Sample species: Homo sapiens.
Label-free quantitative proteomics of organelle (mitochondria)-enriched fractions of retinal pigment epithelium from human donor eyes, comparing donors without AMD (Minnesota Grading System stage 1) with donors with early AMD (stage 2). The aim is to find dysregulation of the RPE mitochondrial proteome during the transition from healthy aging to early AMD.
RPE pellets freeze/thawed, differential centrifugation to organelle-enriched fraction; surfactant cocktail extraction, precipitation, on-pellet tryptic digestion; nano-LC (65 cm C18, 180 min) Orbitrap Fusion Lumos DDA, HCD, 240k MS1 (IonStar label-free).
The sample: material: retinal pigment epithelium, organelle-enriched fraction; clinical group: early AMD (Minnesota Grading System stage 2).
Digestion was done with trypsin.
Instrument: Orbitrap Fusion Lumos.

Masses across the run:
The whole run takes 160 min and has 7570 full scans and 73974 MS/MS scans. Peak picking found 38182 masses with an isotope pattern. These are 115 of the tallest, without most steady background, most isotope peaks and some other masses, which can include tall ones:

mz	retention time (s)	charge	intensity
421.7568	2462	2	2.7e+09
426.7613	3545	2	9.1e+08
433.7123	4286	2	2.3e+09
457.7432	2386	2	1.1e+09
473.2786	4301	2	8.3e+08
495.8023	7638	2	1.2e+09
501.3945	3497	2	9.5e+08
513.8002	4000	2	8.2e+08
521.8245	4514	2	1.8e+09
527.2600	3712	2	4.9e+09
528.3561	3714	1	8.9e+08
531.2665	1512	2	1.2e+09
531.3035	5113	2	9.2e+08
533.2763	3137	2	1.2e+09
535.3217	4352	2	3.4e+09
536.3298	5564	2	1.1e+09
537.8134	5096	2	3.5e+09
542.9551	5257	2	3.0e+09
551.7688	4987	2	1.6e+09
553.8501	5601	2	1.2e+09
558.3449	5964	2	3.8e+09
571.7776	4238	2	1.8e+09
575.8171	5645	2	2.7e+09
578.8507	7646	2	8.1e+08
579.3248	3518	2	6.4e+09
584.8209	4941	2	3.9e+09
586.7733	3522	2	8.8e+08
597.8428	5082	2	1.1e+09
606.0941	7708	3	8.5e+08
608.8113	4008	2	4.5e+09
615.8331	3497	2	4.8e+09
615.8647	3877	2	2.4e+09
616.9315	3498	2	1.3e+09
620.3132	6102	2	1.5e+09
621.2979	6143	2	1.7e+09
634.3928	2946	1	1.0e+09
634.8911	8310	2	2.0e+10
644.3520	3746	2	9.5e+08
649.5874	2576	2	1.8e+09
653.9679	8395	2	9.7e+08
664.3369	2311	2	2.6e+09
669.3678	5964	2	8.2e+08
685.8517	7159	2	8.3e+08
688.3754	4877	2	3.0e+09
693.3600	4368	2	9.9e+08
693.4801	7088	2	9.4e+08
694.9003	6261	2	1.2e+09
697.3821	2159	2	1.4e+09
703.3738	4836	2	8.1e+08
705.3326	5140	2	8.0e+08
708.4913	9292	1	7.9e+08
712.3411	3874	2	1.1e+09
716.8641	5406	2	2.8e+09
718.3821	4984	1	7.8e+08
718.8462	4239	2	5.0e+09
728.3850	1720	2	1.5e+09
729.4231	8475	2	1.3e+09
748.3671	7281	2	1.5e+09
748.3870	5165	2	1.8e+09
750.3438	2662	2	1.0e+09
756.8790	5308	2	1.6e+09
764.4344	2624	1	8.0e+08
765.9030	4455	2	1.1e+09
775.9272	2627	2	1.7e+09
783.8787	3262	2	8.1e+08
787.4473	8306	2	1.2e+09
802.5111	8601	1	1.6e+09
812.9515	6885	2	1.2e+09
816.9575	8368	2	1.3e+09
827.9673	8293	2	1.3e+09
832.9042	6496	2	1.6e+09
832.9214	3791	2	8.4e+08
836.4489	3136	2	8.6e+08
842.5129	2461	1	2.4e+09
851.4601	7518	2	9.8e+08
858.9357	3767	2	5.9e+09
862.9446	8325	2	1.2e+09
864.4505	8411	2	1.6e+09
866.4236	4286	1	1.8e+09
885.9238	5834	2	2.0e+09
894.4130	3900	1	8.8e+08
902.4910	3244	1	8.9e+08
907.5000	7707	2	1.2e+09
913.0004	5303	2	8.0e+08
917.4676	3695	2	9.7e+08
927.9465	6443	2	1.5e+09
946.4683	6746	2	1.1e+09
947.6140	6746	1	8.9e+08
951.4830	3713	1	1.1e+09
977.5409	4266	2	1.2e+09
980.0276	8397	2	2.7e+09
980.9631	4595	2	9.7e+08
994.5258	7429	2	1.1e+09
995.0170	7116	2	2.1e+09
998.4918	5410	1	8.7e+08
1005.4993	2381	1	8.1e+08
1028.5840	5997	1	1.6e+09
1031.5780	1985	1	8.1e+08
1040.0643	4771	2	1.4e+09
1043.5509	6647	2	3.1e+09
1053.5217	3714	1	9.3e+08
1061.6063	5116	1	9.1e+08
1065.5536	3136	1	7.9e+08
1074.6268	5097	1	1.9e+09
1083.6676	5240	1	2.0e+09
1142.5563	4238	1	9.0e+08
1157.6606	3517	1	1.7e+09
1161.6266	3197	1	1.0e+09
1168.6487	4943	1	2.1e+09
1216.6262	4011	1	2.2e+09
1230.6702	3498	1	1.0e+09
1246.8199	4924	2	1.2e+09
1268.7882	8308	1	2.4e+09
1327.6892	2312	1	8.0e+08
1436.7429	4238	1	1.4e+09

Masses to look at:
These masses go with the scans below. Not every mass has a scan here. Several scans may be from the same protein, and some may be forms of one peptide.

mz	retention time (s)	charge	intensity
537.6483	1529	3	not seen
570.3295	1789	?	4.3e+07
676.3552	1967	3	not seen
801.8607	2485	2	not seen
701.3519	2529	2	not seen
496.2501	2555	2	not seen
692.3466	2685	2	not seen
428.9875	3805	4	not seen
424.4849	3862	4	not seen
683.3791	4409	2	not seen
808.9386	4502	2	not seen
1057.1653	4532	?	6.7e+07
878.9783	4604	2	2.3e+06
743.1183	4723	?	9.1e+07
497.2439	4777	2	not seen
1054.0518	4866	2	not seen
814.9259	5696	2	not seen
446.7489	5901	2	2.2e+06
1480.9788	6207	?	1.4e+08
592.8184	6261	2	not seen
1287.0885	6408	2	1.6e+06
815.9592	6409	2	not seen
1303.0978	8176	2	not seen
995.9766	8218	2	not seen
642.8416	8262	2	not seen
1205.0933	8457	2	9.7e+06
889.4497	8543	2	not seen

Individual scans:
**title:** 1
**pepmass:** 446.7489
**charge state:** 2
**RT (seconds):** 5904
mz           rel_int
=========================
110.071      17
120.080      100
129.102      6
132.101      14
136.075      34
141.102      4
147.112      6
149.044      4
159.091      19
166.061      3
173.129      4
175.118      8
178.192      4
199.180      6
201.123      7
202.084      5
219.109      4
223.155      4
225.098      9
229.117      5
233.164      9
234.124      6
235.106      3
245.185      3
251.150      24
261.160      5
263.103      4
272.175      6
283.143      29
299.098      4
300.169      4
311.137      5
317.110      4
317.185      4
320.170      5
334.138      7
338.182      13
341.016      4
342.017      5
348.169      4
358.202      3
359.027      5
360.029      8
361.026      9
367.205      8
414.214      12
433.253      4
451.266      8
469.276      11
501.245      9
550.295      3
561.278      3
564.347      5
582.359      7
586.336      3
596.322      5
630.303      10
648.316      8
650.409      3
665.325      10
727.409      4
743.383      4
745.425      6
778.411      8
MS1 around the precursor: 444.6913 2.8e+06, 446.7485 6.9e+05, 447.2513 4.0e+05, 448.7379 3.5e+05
Peaks accounted for: 120.080 [imm F], 136.075 [imm Y], 283.143 [a2], 251.150 [internal-LH], 110.071 [imm H], 132.101 [y1], 338.182 [internal-LHS], 414.214 [internal-YLH], 469.276 [y4], 630.303 [b5-H2O], 501.245 [internal-YLHS], 225.098 [internal-HS], 451.266 [y4-H2O], 648.316 [b5], 582.359 [y5], 201.123 [internal-SL], 745.425 [y6], 564.347 [y5-H2O], 320.170 [internal-LHS-H2O], 311.137 [b2], 173.129 [internal-SL-CO], 223.155 [internal-LH-CO], 727.409 [y6-H2O], 743.383 [b6-H2O], 561.278 [b4], 245.185 [y2]
Peptide: FYLHSLL (0.98)

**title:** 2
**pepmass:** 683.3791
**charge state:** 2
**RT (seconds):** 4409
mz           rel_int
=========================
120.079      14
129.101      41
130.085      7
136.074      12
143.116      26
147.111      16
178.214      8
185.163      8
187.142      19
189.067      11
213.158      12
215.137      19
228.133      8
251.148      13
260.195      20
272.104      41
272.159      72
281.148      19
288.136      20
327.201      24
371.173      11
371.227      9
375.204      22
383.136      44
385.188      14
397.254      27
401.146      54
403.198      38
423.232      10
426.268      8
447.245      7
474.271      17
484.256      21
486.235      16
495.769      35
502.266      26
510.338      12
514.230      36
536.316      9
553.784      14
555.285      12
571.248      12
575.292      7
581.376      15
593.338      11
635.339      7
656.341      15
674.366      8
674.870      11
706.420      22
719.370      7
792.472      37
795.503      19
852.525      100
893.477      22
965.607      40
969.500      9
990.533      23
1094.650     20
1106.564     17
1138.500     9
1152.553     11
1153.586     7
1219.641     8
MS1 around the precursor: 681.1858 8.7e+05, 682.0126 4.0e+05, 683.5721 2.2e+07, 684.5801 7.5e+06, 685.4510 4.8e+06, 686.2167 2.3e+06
Peaks accounted for: 852.525 [y8], 272.159 [internal-GIT], 401.146 [b3], 383.136 [b3-H2O], 129.101 [y1-H2O], 272.104 [b2], 965.607 [y9], 514.230 [b4], 397.254 [y3], 260.195 [y2], 1094.650 [y10], 795.503 [y7], 187.142 [internal-IT-CO], 215.137 [internal-IT], 1106.564 [b10], 486.235 [a4], 147.111 [y1], 581.376 [y5], 553.784 [b10²⁺], 251.148 [internal-LH], 571.248 [b5], 510.338 [y4], 674.870 [parent-NH3²⁺], 423.232 [internal-TALH], 969.500 [b9], 371.227 [internal-KEL], 674.366 [parent-H2O²⁺], 1219.641 [b11], 130.085 [y1-NH3]
Peptide: C[Pyro-carbamidomethyl]KELGITALHIK (0.75)

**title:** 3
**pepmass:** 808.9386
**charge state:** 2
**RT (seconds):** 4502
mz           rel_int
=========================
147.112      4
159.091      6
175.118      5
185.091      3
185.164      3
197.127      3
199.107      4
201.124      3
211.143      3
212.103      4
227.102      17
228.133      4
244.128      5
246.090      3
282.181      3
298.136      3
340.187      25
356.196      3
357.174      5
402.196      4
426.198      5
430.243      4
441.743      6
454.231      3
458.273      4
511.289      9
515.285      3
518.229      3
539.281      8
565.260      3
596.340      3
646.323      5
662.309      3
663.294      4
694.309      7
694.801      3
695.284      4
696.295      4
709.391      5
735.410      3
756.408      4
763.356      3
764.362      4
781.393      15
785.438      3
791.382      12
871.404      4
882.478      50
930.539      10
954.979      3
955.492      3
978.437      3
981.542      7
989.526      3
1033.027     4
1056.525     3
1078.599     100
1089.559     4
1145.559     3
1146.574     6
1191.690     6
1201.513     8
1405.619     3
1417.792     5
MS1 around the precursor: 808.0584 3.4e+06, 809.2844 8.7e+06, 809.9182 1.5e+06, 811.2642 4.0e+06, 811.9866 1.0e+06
Peaks accounted for: 1078.599 [y12], 882.478 [y10], 340.187 [internal-PEL], 227.102 [internal-PE], 511.289 [a6], 539.281 [b6], 981.542 [y11], 441.743 [y10²⁺], 1191.690 [y13], 426.198 [b5], 1417.792 [y15], 709.391 [y15²⁺], 175.118 [y1], 228.133 [internal-AVG], 212.103 [internal-GGP], 199.107 [internal-PT], 596.340 [y13²⁺], 211.143 [internal-LP], 735.410 [b8], 785.438 [y9], 197.127 [internal-PV]
Peptide: GAAPELPVPTGGPAVGAR (0.90)

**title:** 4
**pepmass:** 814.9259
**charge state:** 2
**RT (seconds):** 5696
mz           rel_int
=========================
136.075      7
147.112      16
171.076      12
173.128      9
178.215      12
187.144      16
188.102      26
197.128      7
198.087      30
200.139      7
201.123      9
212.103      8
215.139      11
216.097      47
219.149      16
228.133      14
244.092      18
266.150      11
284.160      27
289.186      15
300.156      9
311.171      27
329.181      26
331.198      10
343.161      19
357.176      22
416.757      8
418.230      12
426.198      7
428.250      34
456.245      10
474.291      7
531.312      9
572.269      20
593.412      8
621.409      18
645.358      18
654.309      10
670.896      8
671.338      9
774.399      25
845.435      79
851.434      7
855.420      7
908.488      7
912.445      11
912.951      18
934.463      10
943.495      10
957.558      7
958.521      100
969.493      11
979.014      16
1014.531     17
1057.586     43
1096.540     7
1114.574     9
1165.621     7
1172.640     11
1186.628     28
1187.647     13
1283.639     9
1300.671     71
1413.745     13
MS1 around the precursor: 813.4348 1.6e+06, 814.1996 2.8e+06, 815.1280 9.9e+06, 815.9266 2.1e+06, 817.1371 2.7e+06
Peaks accounted for: 958.521 [y9], 845.435 [y8], 1300.671 [y12], 216.097 [b2], 1057.586 [y10], 198.087 [b2-H2O], 1186.628 [y11], 311.171 [b3-H2O], 329.181 [b3], 188.102 [a2], 774.399 [y7], 357.176 [internal-INE], 572.269 [b5], 343.161 [internal-NEV], 645.358 [y6], 244.092 [internal-NE], 187.144 [internal-TI-CO], 147.112 [y1], 289.186 [y3], 228.133 [internal-IN], 1413.745 [y13], 418.230 [y4], 215.139 [internal-TI], 654.309 [b6-NH3], 456.245 [internal-INEV], 531.312 [y5], 1283.639 [y12-NH3], 671.338 [b6], 201.123 [y2-NH3], 197.128 [internal-TI-H2O], 200.139 [y2-H2O], 426.198 [b4-NH3]
Peptide: NTINEVIAENLEAAK (0.99)

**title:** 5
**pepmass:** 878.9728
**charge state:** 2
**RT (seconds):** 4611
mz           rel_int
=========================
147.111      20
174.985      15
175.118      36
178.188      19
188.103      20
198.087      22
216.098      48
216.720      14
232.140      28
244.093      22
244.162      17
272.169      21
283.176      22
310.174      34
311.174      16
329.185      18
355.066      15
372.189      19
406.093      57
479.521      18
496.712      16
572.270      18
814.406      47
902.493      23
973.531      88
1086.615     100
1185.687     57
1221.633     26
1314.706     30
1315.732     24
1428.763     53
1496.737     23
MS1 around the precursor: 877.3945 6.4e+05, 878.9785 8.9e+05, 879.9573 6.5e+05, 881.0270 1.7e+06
Against scan 4, the neutral mass is about 128.09 Da heavier. Shared peaks include scan 4's b2, b3, b5 and y1. Moved by the same mass: scan 4's y7 to 902.493 (y8 here), y8 to 973.531 (y9 here), y9 to 1086.615 (y10 here), y10 to 1185.687 (y11 here), y11 to 1314.706 (y12 here).
Peaks accounted for: 1086.615 [y10], 973.531 [y9], 1185.687 [y11], 1428.763 [y13], 216.098 [b2], 1314.706 [y12], 902.493 [y8], 244.093 [internal-NE], 198.087 [b2-H2O], 147.111 [y1], 188.103 [a2], 572.270 [b5], 329.185 [b3], 311.174 [b3-H2O]
Peptide: NTINEVIAENLEAAKK (0.99)

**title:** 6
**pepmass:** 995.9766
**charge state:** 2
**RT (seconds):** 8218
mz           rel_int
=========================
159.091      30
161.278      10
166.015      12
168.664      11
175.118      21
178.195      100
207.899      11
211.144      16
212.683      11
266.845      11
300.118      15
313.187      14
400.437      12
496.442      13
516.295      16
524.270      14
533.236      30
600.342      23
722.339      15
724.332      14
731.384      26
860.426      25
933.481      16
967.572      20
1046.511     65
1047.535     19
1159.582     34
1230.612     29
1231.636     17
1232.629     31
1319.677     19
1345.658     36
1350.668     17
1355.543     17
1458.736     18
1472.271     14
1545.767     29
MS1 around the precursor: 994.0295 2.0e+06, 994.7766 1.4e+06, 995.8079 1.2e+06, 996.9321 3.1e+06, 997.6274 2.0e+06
Peaks accounted for: 1046.511 [y8], 1345.658 [y11], 1159.582 [y9], 159.091 [imm W], 1545.767 [y13], 1230.612 [y10], 731.384 [y6], 860.426 [y7], 600.342 [y5], 175.118 [y1], 1458.736 [y12]
Peptide: GMWASLDALWEMPAEKR (0.99)

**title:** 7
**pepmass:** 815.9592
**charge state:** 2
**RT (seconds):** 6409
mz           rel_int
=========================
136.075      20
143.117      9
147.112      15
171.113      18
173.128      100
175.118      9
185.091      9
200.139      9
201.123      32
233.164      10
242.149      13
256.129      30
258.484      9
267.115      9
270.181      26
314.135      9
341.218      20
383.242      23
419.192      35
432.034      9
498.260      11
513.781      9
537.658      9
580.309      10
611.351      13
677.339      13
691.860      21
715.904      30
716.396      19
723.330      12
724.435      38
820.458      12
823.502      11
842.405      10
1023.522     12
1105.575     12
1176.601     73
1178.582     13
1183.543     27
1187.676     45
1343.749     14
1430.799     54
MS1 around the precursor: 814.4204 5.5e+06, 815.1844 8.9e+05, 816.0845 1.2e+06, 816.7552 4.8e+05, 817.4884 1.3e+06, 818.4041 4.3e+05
Peaks accounted for: 173.128 [a2], 1430.799 [y14], 1187.676 [y11], 724.435 [y6], 201.123 [b2], 715.904 [y14²⁺], 383.242 [y3], 147.112 [y1], 611.351 [y5], 498.260 [y4], 823.502 [y7]
Peptide: TVSGVN[Ammonia-loss]GPLVILDHVK (0.70)

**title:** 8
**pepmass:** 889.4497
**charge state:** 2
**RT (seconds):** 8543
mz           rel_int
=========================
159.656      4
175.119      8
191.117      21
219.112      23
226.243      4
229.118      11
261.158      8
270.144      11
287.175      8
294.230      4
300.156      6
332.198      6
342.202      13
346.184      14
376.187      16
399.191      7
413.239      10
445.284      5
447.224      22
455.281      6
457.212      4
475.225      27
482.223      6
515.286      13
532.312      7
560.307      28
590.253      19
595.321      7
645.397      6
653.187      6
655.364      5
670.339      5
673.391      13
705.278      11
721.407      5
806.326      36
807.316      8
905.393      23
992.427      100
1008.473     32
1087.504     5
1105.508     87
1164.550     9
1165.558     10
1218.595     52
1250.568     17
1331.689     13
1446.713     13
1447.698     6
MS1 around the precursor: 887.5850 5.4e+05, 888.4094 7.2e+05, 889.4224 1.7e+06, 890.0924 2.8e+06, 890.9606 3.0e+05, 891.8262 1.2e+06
Peaks accounted for: 992.427 [y9], 1105.508 [y10], 1218.595 [y11], 806.326 [y7], 560.307 [b5], 475.225 [y4], 905.393 [y8], 219.112 [b2], 447.224 [b4], 191.117 [a2], 590.253 [y5], 376.187 [internal-FLD], 346.184 [y3], 342.202 [internal-LDL], 1446.713 [y13], 673.391 [b6], 1331.689 [y12], 229.118 [internal-LD], 705.278 [y6], 175.119 [y1], 261.158 [internal-FL], 532.312 [a5], 332.198 [b3], 645.397 [a6], 1087.504 [y10-H2O], 457.212 [y4-H2O]
Peptide: AFLDLLLSVTDDEGNR (0.99)

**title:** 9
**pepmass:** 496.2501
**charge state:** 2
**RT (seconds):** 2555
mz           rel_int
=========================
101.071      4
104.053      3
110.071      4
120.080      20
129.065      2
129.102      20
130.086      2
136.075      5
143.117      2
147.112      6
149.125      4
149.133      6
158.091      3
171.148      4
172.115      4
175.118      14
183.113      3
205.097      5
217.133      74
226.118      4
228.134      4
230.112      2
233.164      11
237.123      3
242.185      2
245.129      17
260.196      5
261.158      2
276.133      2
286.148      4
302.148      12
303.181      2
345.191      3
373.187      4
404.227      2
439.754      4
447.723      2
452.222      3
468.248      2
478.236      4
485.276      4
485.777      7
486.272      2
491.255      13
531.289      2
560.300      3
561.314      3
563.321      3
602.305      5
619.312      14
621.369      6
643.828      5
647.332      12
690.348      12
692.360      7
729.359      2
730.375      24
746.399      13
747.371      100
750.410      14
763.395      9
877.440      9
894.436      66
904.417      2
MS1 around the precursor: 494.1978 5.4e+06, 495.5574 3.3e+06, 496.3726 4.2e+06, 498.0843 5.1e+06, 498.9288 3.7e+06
Peaks accounted for: 747.371 [y7], 217.133 [a2], 894.436 [y8], 120.080 [imm F], 245.129 [b2], 619.312 [y5], 175.118 [y1], 491.255 [y4], 302.148 [b3], 690.348 [y6], 205.097 [internal-FG], 101.071 [imm Q], 286.148 [y2-NH3], 373.187 [b4], 158.091 [y1-NH3], 345.191 [a4], 237.123 [y4-H2O²⁺], 230.112 [internal-TQ], 129.065 [internal-GA], 447.723 [y8²⁺], 729.359 [y7-H2O], 404.227 [y3], 276.133 [internal-FGA], 303.181 [y2]
Peptide: PFGAQSTQR (0.99)

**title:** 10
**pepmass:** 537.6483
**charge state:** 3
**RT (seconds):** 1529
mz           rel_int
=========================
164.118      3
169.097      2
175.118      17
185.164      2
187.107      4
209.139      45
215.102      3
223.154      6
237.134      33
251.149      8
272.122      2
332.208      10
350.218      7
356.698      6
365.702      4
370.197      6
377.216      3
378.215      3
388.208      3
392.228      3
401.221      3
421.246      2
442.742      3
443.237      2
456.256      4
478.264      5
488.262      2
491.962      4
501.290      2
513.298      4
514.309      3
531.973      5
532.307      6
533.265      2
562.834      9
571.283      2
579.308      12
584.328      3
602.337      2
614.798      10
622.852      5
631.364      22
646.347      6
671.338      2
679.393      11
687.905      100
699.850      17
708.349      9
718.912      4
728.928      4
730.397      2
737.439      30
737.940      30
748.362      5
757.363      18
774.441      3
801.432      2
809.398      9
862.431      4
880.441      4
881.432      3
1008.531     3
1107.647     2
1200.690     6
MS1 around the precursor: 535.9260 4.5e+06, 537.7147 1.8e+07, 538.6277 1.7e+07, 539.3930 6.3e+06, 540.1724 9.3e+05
Peaks accounted for: 687.905 [y11²⁺], 209.139 [a2], 237.134 [b2], 737.940 [y12²⁺ isotope], 737.439 [y12²⁺], 631.364 [y10²⁺], 175.118 [y1], 679.393 [y11-NH3²⁺], 332.208 [b3-H2O], 562.834 [y9²⁺], 251.149 [internal-LH], 350.218 [b3], 532.307 [parent-NH3³⁺ isotope], 646.347 [b11-NH3²⁺], 223.154 [internal-LH-CO], 622.852 [y10-NH3²⁺], 531.973 [parent-NH3³⁺], 728.928 [y12-NH3²⁺], 718.912 [b12²⁺], 491.962 [y12³⁺], 513.298 [y8²⁺], 514.309 [y4], 421.246 [y10³⁺]
Peptide: HVLHVQLNRPNKR (0.99)

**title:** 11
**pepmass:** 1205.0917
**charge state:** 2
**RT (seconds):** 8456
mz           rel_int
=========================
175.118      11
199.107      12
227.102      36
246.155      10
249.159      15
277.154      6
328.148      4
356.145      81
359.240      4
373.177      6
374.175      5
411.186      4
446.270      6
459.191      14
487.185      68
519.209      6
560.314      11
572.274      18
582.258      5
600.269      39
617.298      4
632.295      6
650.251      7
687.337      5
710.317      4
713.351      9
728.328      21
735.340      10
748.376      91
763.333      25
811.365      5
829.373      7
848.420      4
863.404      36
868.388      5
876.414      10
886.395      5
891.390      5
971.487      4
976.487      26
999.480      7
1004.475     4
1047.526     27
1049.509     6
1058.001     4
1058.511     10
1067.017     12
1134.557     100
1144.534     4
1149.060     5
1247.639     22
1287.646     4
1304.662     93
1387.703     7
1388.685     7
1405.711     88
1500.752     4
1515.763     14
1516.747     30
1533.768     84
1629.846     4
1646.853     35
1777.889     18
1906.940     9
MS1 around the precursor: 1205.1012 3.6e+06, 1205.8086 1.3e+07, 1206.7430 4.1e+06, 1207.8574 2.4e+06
Peaks accounted for: 1134.557 [y11], 1304.662 [y13], 748.376 [y7], 1405.711 [y14], 1533.768 [y15], 356.145 [internal-PEE], 487.185 [internal-PEEM], 600.269 [internal-PEEMI], 227.102 [internal-PE], 863.404 [y8], 1646.853 [y16], 1516.747 [y15-NH3], 1047.526 [y10], 976.487 [y9], 763.333 [b6], 1247.639 [y12], 728.328 [internal-PEEMIQ], 1777.889 [y17], 249.159 [a2], 1515.763 [y15-H2O], 199.107 [internal-PE-CO], 1067.017 [y20²⁺], 560.314 [y5], 175.118 [y1], 1058.511 [y20-NH3²⁺], 876.414 [b7], 735.340 [a6], 246.155 [y2], 1906.940 [y18], 1388.685 [y14-NH3], 1387.703 [y14-H2O], 277.154 [b2], 632.295 [b5], 446.270 [y4], 519.209 [internal-YPEE], 374.175 [internal-EMI], 1287.646 [y13-NH3], 1144.534 [b10-H2O], 359.240 [y3], 1004.475 [b8], 848.420 [a7]
Peptide: IYPEEMIQTGISAIDGMNSIAR (0.99)

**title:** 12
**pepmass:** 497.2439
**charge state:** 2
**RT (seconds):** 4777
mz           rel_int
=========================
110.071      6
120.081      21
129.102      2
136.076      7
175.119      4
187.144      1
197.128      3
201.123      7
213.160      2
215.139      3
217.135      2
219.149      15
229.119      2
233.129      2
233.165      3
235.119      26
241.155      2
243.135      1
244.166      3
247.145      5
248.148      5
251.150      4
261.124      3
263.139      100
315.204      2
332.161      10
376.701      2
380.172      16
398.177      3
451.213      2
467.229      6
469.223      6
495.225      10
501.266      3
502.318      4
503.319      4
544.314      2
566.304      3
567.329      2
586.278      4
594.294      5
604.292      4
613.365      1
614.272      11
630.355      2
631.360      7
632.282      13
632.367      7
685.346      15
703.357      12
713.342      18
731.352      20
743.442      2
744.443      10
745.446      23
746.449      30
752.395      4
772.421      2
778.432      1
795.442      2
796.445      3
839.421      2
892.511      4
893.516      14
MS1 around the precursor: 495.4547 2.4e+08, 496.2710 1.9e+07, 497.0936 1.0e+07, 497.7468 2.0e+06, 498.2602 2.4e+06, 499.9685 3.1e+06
Peaks accounted for: 263.139 [y2], 235.119 [b2], 120.081 [imm F], 731.352 [b6], 713.342 [b6-H2O], 380.172 [b3-H2O], 632.282 [b5], 703.357 [a6], 614.272 [b5-H2O], 495.225 [internal-PYAY], 332.161 [internal-PYA], 136.076 [imm Y], 469.223 [b4], 110.071 [imm H], 594.294 [internal-PYAYV], 604.292 [a5], 197.128 [internal-VP], 261.124 [internal-PY], 451.213 [b4-H2O], 233.129 [internal-PY-CO]
Peptide: HPYAYVPF (0.98)

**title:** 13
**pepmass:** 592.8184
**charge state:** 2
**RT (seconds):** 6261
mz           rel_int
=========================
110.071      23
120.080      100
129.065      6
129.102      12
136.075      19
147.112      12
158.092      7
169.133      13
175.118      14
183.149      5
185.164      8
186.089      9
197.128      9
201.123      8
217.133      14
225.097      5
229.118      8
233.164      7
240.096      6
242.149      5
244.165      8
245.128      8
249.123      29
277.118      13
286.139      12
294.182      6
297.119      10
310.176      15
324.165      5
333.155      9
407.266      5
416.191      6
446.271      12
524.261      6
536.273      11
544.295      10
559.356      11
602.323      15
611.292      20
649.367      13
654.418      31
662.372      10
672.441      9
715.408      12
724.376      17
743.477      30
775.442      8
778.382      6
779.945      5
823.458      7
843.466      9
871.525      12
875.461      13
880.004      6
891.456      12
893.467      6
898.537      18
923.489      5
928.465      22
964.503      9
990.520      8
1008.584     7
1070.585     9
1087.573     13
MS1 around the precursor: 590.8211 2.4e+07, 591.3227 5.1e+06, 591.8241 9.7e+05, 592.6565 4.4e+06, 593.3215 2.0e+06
Peaks accounted for: 110.071 [imm H], 136.075 [imm Y], 649.367 [b6], 147.112 [y1], 891.456 [b8-H2O], 129.102 [y1-H2O], 536.273 [b5], 225.097 [b2]
Peptide: SHIPTLPYEK (0.60)

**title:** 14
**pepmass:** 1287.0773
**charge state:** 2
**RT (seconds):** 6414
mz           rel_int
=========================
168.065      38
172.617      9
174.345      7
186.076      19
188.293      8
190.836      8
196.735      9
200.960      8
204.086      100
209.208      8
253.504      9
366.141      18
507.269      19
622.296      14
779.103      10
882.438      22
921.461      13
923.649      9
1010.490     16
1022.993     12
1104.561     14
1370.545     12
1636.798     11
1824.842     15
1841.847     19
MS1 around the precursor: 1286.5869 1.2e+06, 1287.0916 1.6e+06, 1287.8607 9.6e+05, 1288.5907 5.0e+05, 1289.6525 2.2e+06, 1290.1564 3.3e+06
Peaks accounted for: 204.086 [HexNAc oxonium], 168.065 [HexNAc-2H2O oxonium], 882.438 [y7], 507.269 [y4], 186.076 [HexNAc-H2O oxonium], 366.141 [HexHexNAc oxonium], 1010.490 [y8], 622.296 [y5], 921.461 [Y0²⁺], 1022.993 [Y1²⁺]
Peptide: TPMTN[Glycan:HexNAc2Hex2]SSIQFLDNAFR via the M+1 peak (0.90)

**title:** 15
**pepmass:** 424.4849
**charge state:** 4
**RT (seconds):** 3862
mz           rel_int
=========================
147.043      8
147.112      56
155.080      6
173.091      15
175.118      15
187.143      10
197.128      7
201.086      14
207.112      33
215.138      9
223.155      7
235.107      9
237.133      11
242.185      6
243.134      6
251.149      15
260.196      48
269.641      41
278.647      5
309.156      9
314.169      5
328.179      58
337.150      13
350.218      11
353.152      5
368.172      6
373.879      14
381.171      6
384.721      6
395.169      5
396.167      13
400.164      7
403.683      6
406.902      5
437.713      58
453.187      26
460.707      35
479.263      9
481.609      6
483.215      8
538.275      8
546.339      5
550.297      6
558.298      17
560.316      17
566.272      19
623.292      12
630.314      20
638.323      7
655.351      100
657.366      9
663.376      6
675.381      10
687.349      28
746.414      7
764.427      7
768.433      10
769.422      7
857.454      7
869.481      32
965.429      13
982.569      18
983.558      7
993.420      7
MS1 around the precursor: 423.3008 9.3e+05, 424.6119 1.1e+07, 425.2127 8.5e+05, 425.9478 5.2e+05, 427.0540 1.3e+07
Peaks accounted for: 655.351 [y6], 328.179 [y6²⁺], 207.112 [a2], 869.481 [y8], 982.569 [y9], 558.298 [y5], 560.316 [y10²⁺], 175.118 [y1], 373.879 [y10³⁺], 350.218 [internal-IVH], 768.433 [y7], 235.107 [b2], 479.263 [internal-EIVH], 638.323 [y6-NH3], 384.721 [y7²⁺], 314.169 [internal-AEI], 406.902 [y11³⁺]
Peptide: YAEIVHLTLPD[Dehydrated]GTKR (0.65); else YAEIVHLTLPDGT[Dehydrated]KR (0.25)

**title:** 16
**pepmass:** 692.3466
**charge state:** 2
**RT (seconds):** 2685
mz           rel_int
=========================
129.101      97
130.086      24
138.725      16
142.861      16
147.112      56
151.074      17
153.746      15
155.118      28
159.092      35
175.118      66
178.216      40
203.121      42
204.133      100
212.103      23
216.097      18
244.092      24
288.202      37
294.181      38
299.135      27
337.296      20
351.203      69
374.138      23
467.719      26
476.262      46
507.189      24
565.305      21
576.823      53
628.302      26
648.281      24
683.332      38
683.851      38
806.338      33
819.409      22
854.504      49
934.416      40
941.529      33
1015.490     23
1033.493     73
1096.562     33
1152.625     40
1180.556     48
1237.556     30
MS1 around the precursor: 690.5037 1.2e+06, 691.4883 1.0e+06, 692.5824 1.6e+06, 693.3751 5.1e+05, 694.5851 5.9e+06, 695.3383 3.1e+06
Peaks accounted for: 204.133 [y2], 129.101 [y1-H2O], 1033.493 [b9], 351.203 [y3], 147.112 [y1], 1180.556 [b10], 934.416 [b8], 683.332 [parent-H2O²⁺], 467.719 [b8²⁺], 628.302 [y11²⁺], 130.086 [y1-NH3], 1015.490 [b9-H2O], 819.409 [b7], 565.305 [y5]
Peptide: KVD[Dehydrated]HELDDVFGK (0.45); else KVDHELD[Dehydrated]DVFGK (0.35); else KVDHE[Dehydrated]LDDVFGK (0.05)

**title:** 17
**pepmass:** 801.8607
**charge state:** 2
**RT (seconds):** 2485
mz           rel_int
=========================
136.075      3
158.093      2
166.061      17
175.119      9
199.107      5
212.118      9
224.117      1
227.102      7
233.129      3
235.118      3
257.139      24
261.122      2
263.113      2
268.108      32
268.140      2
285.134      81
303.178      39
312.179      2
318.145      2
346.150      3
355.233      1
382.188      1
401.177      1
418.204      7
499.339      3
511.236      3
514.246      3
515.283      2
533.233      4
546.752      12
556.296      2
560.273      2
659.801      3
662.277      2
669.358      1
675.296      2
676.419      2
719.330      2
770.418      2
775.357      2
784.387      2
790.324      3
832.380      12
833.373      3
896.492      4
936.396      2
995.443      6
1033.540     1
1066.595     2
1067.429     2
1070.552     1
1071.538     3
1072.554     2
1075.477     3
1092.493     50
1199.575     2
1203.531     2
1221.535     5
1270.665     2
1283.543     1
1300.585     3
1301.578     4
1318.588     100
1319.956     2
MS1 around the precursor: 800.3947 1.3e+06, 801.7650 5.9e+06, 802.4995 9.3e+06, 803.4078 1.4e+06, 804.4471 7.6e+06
Peaks accounted for: 1318.588 [y11], 285.134 [b2], 1092.493 [y9], 303.178 [y2], 257.139 [a2], 832.380 [y7], 546.752 [y9²⁺], 175.119 [y1], 227.102 [internal-PE], 418.204 [y3], 995.443 [y8], 1221.535 [y10], 199.107 [internal-PE-CO], 533.233 [y4], 1301.578 [y11-NH3], 511.236 [b4], 659.801 [y11²⁺], 235.118 [internal-HP], 136.075 [imm Y], 233.129 [internal-PY-CO], 1300.585 [y11-H2O], 1075.477 [y9-NH3], 560.273 [internal-PYGLE], 719.330 [y12-H2O²⁺], 662.277 [y5], 261.122 [internal-PY], 1203.531 [y10-H2O], 775.357 [y6], 158.093 [y1-NH3], 318.145 [internal-PYG], 675.296 [internal-PYGLED], 401.177 [y3-NH3], 382.188 [b3]
Peptide: FHPEPYGLEDDQR (0.99)

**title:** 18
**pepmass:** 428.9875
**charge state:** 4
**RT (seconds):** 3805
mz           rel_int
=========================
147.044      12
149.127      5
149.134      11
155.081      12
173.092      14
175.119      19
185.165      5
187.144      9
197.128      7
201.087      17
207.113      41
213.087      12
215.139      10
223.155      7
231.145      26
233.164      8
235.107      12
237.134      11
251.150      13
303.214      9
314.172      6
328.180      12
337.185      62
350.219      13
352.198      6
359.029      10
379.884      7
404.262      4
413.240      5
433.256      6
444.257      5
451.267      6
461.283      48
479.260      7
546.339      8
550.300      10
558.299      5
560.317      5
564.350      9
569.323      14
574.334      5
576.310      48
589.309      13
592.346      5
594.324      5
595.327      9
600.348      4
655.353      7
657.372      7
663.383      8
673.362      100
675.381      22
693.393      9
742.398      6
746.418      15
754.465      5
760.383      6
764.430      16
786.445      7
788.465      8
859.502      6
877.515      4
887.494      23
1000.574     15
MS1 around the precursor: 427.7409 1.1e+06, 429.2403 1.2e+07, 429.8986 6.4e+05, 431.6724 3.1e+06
Peaks accounted for: 673.362 [y6], 337.185 [y6²⁺], 461.283 [y4], 207.113 [a2], 231.145 [y4²⁺], 887.494 [y8], 175.119 [y1], 201.087 [internal-AE], 1000.574 [y9], 569.323 [b10²⁺], 173.092 [internal-AE-CO], 350.219 [internal-IVH], 251.150 [internal-HL], 235.107 [b2], 213.087 [internal-PD], 328.180 [y6-H2O²⁺], 237.134 [internal-VH], 215.139 [internal-LT], 303.214 [y2], 187.144 [internal-LT-CO], 379.884 [y10³⁺], 479.260 [internal-EIVH], 786.445 [y7], 197.128 [internal-LT-H2O], 223.155 [internal-HL-CO], 352.198 [internal-HLT], 451.267 [internal-VHLT], 314.172 [internal-AEI], 560.317 [b10-H2O²⁺], 413.240 [internal-AEIV], 404.262 [y3]
Peptide: YAEIVHLTLPDGTKR (0.99)

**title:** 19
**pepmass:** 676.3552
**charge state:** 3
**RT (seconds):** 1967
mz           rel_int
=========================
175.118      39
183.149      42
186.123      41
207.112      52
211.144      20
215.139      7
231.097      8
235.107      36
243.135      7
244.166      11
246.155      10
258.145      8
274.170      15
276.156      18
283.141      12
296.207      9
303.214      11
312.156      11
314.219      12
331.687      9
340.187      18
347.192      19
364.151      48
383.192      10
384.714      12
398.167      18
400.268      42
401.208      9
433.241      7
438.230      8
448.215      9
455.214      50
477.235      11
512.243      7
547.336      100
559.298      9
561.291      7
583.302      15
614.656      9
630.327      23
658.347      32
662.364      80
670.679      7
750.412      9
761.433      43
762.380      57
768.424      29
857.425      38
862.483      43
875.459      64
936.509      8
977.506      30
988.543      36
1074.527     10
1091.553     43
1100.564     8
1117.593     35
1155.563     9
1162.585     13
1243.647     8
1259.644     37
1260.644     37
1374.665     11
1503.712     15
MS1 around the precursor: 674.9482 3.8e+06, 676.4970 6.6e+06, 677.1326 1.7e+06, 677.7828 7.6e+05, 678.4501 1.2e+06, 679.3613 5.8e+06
Peaks accounted for: 547.336 [y4], 662.364 [y5], 455.214 [internal-PIED], 862.483 [y7], 761.433 [y6], 1091.553 [y9], 400.268 [y3], 183.149 [internal-PI-CO], 186.123 [b2], 175.118 [y1], 857.425 [y15²⁺], 1260.644 [y11 isotope], 1259.644 [y11], 977.506 [y8], 768.424 [b7], 630.327 [y11²⁺], 211.144 [internal-PI], 398.167 [internal-DPAN], 340.187 [internal-PIE], 583.302 [b11²⁺], 1503.712 [y13], 274.170 [y4²⁺], 1162.585 [y10], 283.141 [internal-PAN], 314.219 [b3], 384.714 [b7²⁺], 303.214 [y2], 1374.665 [y12], 1074.527 [y9-NH3], 750.412 [b7-H2O], 331.687 [y5²⁺], 296.207 [b3-H2O], 936.509 [b9], 243.135 [internal-IE], 433.241 [b8²⁺], 670.679 [parent-NH3³⁺], 215.139 [internal-IE-CO]
Peptide: GKKPIEDPANDTVDFPKR (0.99)

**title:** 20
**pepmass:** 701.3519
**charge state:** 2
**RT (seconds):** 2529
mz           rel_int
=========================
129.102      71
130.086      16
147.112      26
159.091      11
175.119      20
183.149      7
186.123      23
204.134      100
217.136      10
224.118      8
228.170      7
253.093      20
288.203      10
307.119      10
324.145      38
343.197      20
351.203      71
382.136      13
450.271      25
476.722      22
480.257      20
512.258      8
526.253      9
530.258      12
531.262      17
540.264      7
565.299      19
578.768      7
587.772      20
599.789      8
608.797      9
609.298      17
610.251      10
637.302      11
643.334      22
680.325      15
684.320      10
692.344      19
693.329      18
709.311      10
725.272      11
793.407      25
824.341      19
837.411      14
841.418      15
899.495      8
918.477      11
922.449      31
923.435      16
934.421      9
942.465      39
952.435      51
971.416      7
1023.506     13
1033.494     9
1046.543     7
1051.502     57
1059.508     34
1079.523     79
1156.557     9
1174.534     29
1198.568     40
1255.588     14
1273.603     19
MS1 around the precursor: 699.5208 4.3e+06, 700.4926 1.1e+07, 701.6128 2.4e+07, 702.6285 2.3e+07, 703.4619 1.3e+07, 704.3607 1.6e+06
Peaks accounted for: 204.134 [y2], 129.102 [y1-H2O], 351.203 [y3], 1051.502 [b9], 952.435 [b8], 1198.568 [b10], 1059.508 [y9], 922.449 [y8], 1174.534 [y10], 147.112 [y1], 793.407 [y7], 450.271 [y4], 186.123 [y2-H2O], 476.722 [b8²⁺], 343.197 [b3], 480.257 [b4], 587.772 [y10²⁺], 253.093 [internal-DH], 692.344 [parent-H2O²⁺], 565.299 [y5], 1273.603 [y11], 609.298 [b5], 130.086 [y1-NH3], 680.325 [y6], 837.411 [b7], 1255.588 [b11], 382.136 [internal-DHE], 1023.506 [a9], 530.258 [y9²⁺], 637.302 [y11²⁺], 1033.494 [b9-H2O], 526.253 [b9²⁺], 934.421 [b8-H2O], 599.789 [b10²⁺], 578.768 [y10-H2O²⁺], 228.170 [b2]
Peptide: KVDHELDDVFGK (0.99)

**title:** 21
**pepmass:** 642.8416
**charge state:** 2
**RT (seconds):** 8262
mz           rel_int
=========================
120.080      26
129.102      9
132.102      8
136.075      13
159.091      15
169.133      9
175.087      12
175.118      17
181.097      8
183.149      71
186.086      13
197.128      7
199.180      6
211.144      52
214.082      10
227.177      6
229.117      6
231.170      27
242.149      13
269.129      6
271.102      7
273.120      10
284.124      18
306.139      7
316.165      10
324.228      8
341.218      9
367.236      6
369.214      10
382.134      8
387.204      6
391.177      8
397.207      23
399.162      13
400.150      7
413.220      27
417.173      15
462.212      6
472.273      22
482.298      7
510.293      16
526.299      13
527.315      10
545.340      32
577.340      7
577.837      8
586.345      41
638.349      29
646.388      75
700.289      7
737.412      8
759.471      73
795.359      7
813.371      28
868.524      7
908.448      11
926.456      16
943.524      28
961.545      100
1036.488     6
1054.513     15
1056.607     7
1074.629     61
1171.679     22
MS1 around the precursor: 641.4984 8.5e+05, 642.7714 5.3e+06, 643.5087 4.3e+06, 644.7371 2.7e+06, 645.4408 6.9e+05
Peaks accounted for: 813.371 [b9], 231.170 [y2], 926.456 [b10], 1054.513 [b11], 417.173 [b5], 399.162 [b5-H2O], 908.448 [b10-H2O], 214.082 [b3-H2O], 341.218 [y3-H2O], 132.102 [y1], 700.289 [b8], 795.359 [b9-H2O], 400.150 [b5-NH3], 271.102 [b4-H2O]
Peptide: GSSGQPADLLQVL (0.99)

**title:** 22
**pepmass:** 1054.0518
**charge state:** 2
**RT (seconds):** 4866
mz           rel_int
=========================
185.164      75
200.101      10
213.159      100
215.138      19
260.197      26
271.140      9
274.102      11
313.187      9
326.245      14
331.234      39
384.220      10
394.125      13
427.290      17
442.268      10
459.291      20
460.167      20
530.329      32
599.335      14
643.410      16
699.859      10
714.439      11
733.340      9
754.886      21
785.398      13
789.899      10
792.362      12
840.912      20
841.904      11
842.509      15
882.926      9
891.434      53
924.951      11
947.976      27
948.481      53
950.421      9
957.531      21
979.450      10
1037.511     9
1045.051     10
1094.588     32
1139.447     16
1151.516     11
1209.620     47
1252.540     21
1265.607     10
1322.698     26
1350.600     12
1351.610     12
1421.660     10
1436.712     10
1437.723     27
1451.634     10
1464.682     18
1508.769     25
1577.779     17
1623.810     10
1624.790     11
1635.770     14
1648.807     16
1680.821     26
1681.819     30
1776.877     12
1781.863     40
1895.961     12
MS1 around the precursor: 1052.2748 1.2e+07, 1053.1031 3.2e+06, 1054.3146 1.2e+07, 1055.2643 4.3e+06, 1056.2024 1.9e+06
Peaks accounted for: 213.159 [b2], 185.164 [a2], 891.434 [y17²⁺], 948.481 [y18²⁺ isotope], 1209.620 [y11], 1781.863 [y17], 331.234 [y3], 1094.588 [y10], 530.329 [y5], 1681.819 [y16 isotope], 1437.723 [y13], 947.976 [y18²⁺], 1680.821 [y16], 1322.698 [y12], 260.197 [y2], 1508.769 [y14], 754.886 [y14²⁺], 957.531 [y9], 840.912 [y16²⁺], 459.291 [y4], 215.138 [internal-IT], 1464.682 [b14], 1577.779 [b15], 427.290 [b4], 643.410 [y6], 1648.807 [b16], 842.509 [y8], 599.335 [b6], 326.245 [b3], 785.398 [b8], 1776.877 [b17], 714.439 [y7], 274.102 [internal-TGD], 1045.051 [parent-H2O²⁺], 1265.607 [b12], 1623.810 [y15], 442.268 [y4-NH3], 200.101 [internal-QA], 384.220 [internal-QALA], 313.187 [internal-QAL], 271.140 [internal-AQA], 882.926 [y17-NH3²⁺]
Peptide: IVITGDADIDHDQALAQAIK (0.99)

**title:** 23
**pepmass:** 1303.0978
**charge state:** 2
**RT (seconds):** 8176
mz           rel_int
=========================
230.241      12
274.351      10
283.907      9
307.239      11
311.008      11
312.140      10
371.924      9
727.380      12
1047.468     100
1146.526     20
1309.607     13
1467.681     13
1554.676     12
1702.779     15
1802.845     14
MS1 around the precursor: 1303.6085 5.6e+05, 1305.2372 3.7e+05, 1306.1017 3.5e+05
Peaks accounted for: 1047.468 [y9], 1146.526 [y10], 1802.845 [y16], 1467.681 [y13], 1309.607 [y11], 1554.676 [y14]
Peptide: ALIGEMGMTFSSAYVPSALC[Carbamidomethyl]C[Carbamidomethyl]PSR (0.90)

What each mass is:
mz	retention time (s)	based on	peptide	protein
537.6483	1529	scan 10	HVLHVQLNRPNKR	ECH1
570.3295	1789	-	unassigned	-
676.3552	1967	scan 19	GKKPIEDPANDTVDFPKR	CTNND1
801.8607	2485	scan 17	FHPEPYGLEDDQR	CTNND1
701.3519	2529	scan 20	KVDHELDDVFGK	CYP4V2
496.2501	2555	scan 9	PFGAQSTQR	DPP7
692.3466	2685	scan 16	KVD[Dehydrated]HELDDVFGK (site uncertain)	CYP4V2
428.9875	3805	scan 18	YAEIVHLTLPDGTKR	ATP6V1B2
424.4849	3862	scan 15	YAEIVHLTLPD[Dehydrated]GTKR (site uncertain)	ATP6V1B2
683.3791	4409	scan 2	C[Pyro-carbamidomethyl]KELGITALHIK (uncertain)	RPS14, if the peptide is right
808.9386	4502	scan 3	GAAPELPVPTGGPAVGAR	ATP6V1B2
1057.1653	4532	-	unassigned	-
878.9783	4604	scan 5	NTINEVIAENLEAAKK	CTNND1
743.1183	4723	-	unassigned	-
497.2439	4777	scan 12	HPYAYVPF	CYP4V2
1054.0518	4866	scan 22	IVITGDADIDHDQALAQAIK	EPB41L3
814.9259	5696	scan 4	NTINEVIAENLEAAK	CTNND1
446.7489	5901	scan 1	FYLHSLL	SLC39A12 (or a close relative)
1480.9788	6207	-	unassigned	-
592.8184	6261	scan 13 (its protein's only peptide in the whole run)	SHIPTLPYEK (uncertain)	PTF1A, if the peptide is right (rests on one peptide)
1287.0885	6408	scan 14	TPMTN[Glycan:HexNAc2Hex2]SSIQFLDNAFR via the M+1 peak	GNS
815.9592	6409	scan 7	TVSGVN[Ammonia-loss]GPLVILDHVK (uncertain)	ATP6V1B2, if the peptide is right
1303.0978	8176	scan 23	ALIGEMGMTFSSAYVPSALC[Carbamidomethyl]C[Carbamidomethyl]PSR	GNS
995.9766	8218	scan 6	GMWASLDALWEMPAEKR	ZMPSTE24
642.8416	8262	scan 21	GSSGQPADLLQVL	SLC39A12
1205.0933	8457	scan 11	IYPEEMIQTGISAIDGMNSIAR	ATP6V1B2
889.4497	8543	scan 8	AFLDLLLSVTDDEGNR	CYP4V2

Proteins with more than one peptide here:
- Scans 1 and 21: 2 peptides of Zinc transporter ZIP12 (SLC39A12, Q504Y0). These scans cover residues 38-50 and 142-148 of its 691 residues. 1 of the peptides could also come from a close relative.
- Scans 3, 11, 15 and 18: 3 peptides of V-type proton ATPase subunit B, brain isoform (ATP6V1B2, P21281). These scans cover residues 12-29, 68-82 and 164-185 of its 511 residues. Scan 7 may belong here too.
- Scans 4, 5, 17 and 19: 4 peptides of Catenin delta-1 (CTNND1, O60716). These scans cover residues 275-287, 632-649 and 780-795 of its 968 residues.
- Scans 8, 12, 16 and 20: 3 peptides of Cytochrome P450 4V2 (CYP4V2, Q6ZWL3). These scans cover residues 298-313, 354-365 and 453-460 of its 525 residues.
- Scans 14 and 23: 2 peptides of N-acetylglucosamine-6-sulfatase (GNS, P15586). These scans cover residues 72-95 and 275-290 of its 552 residues.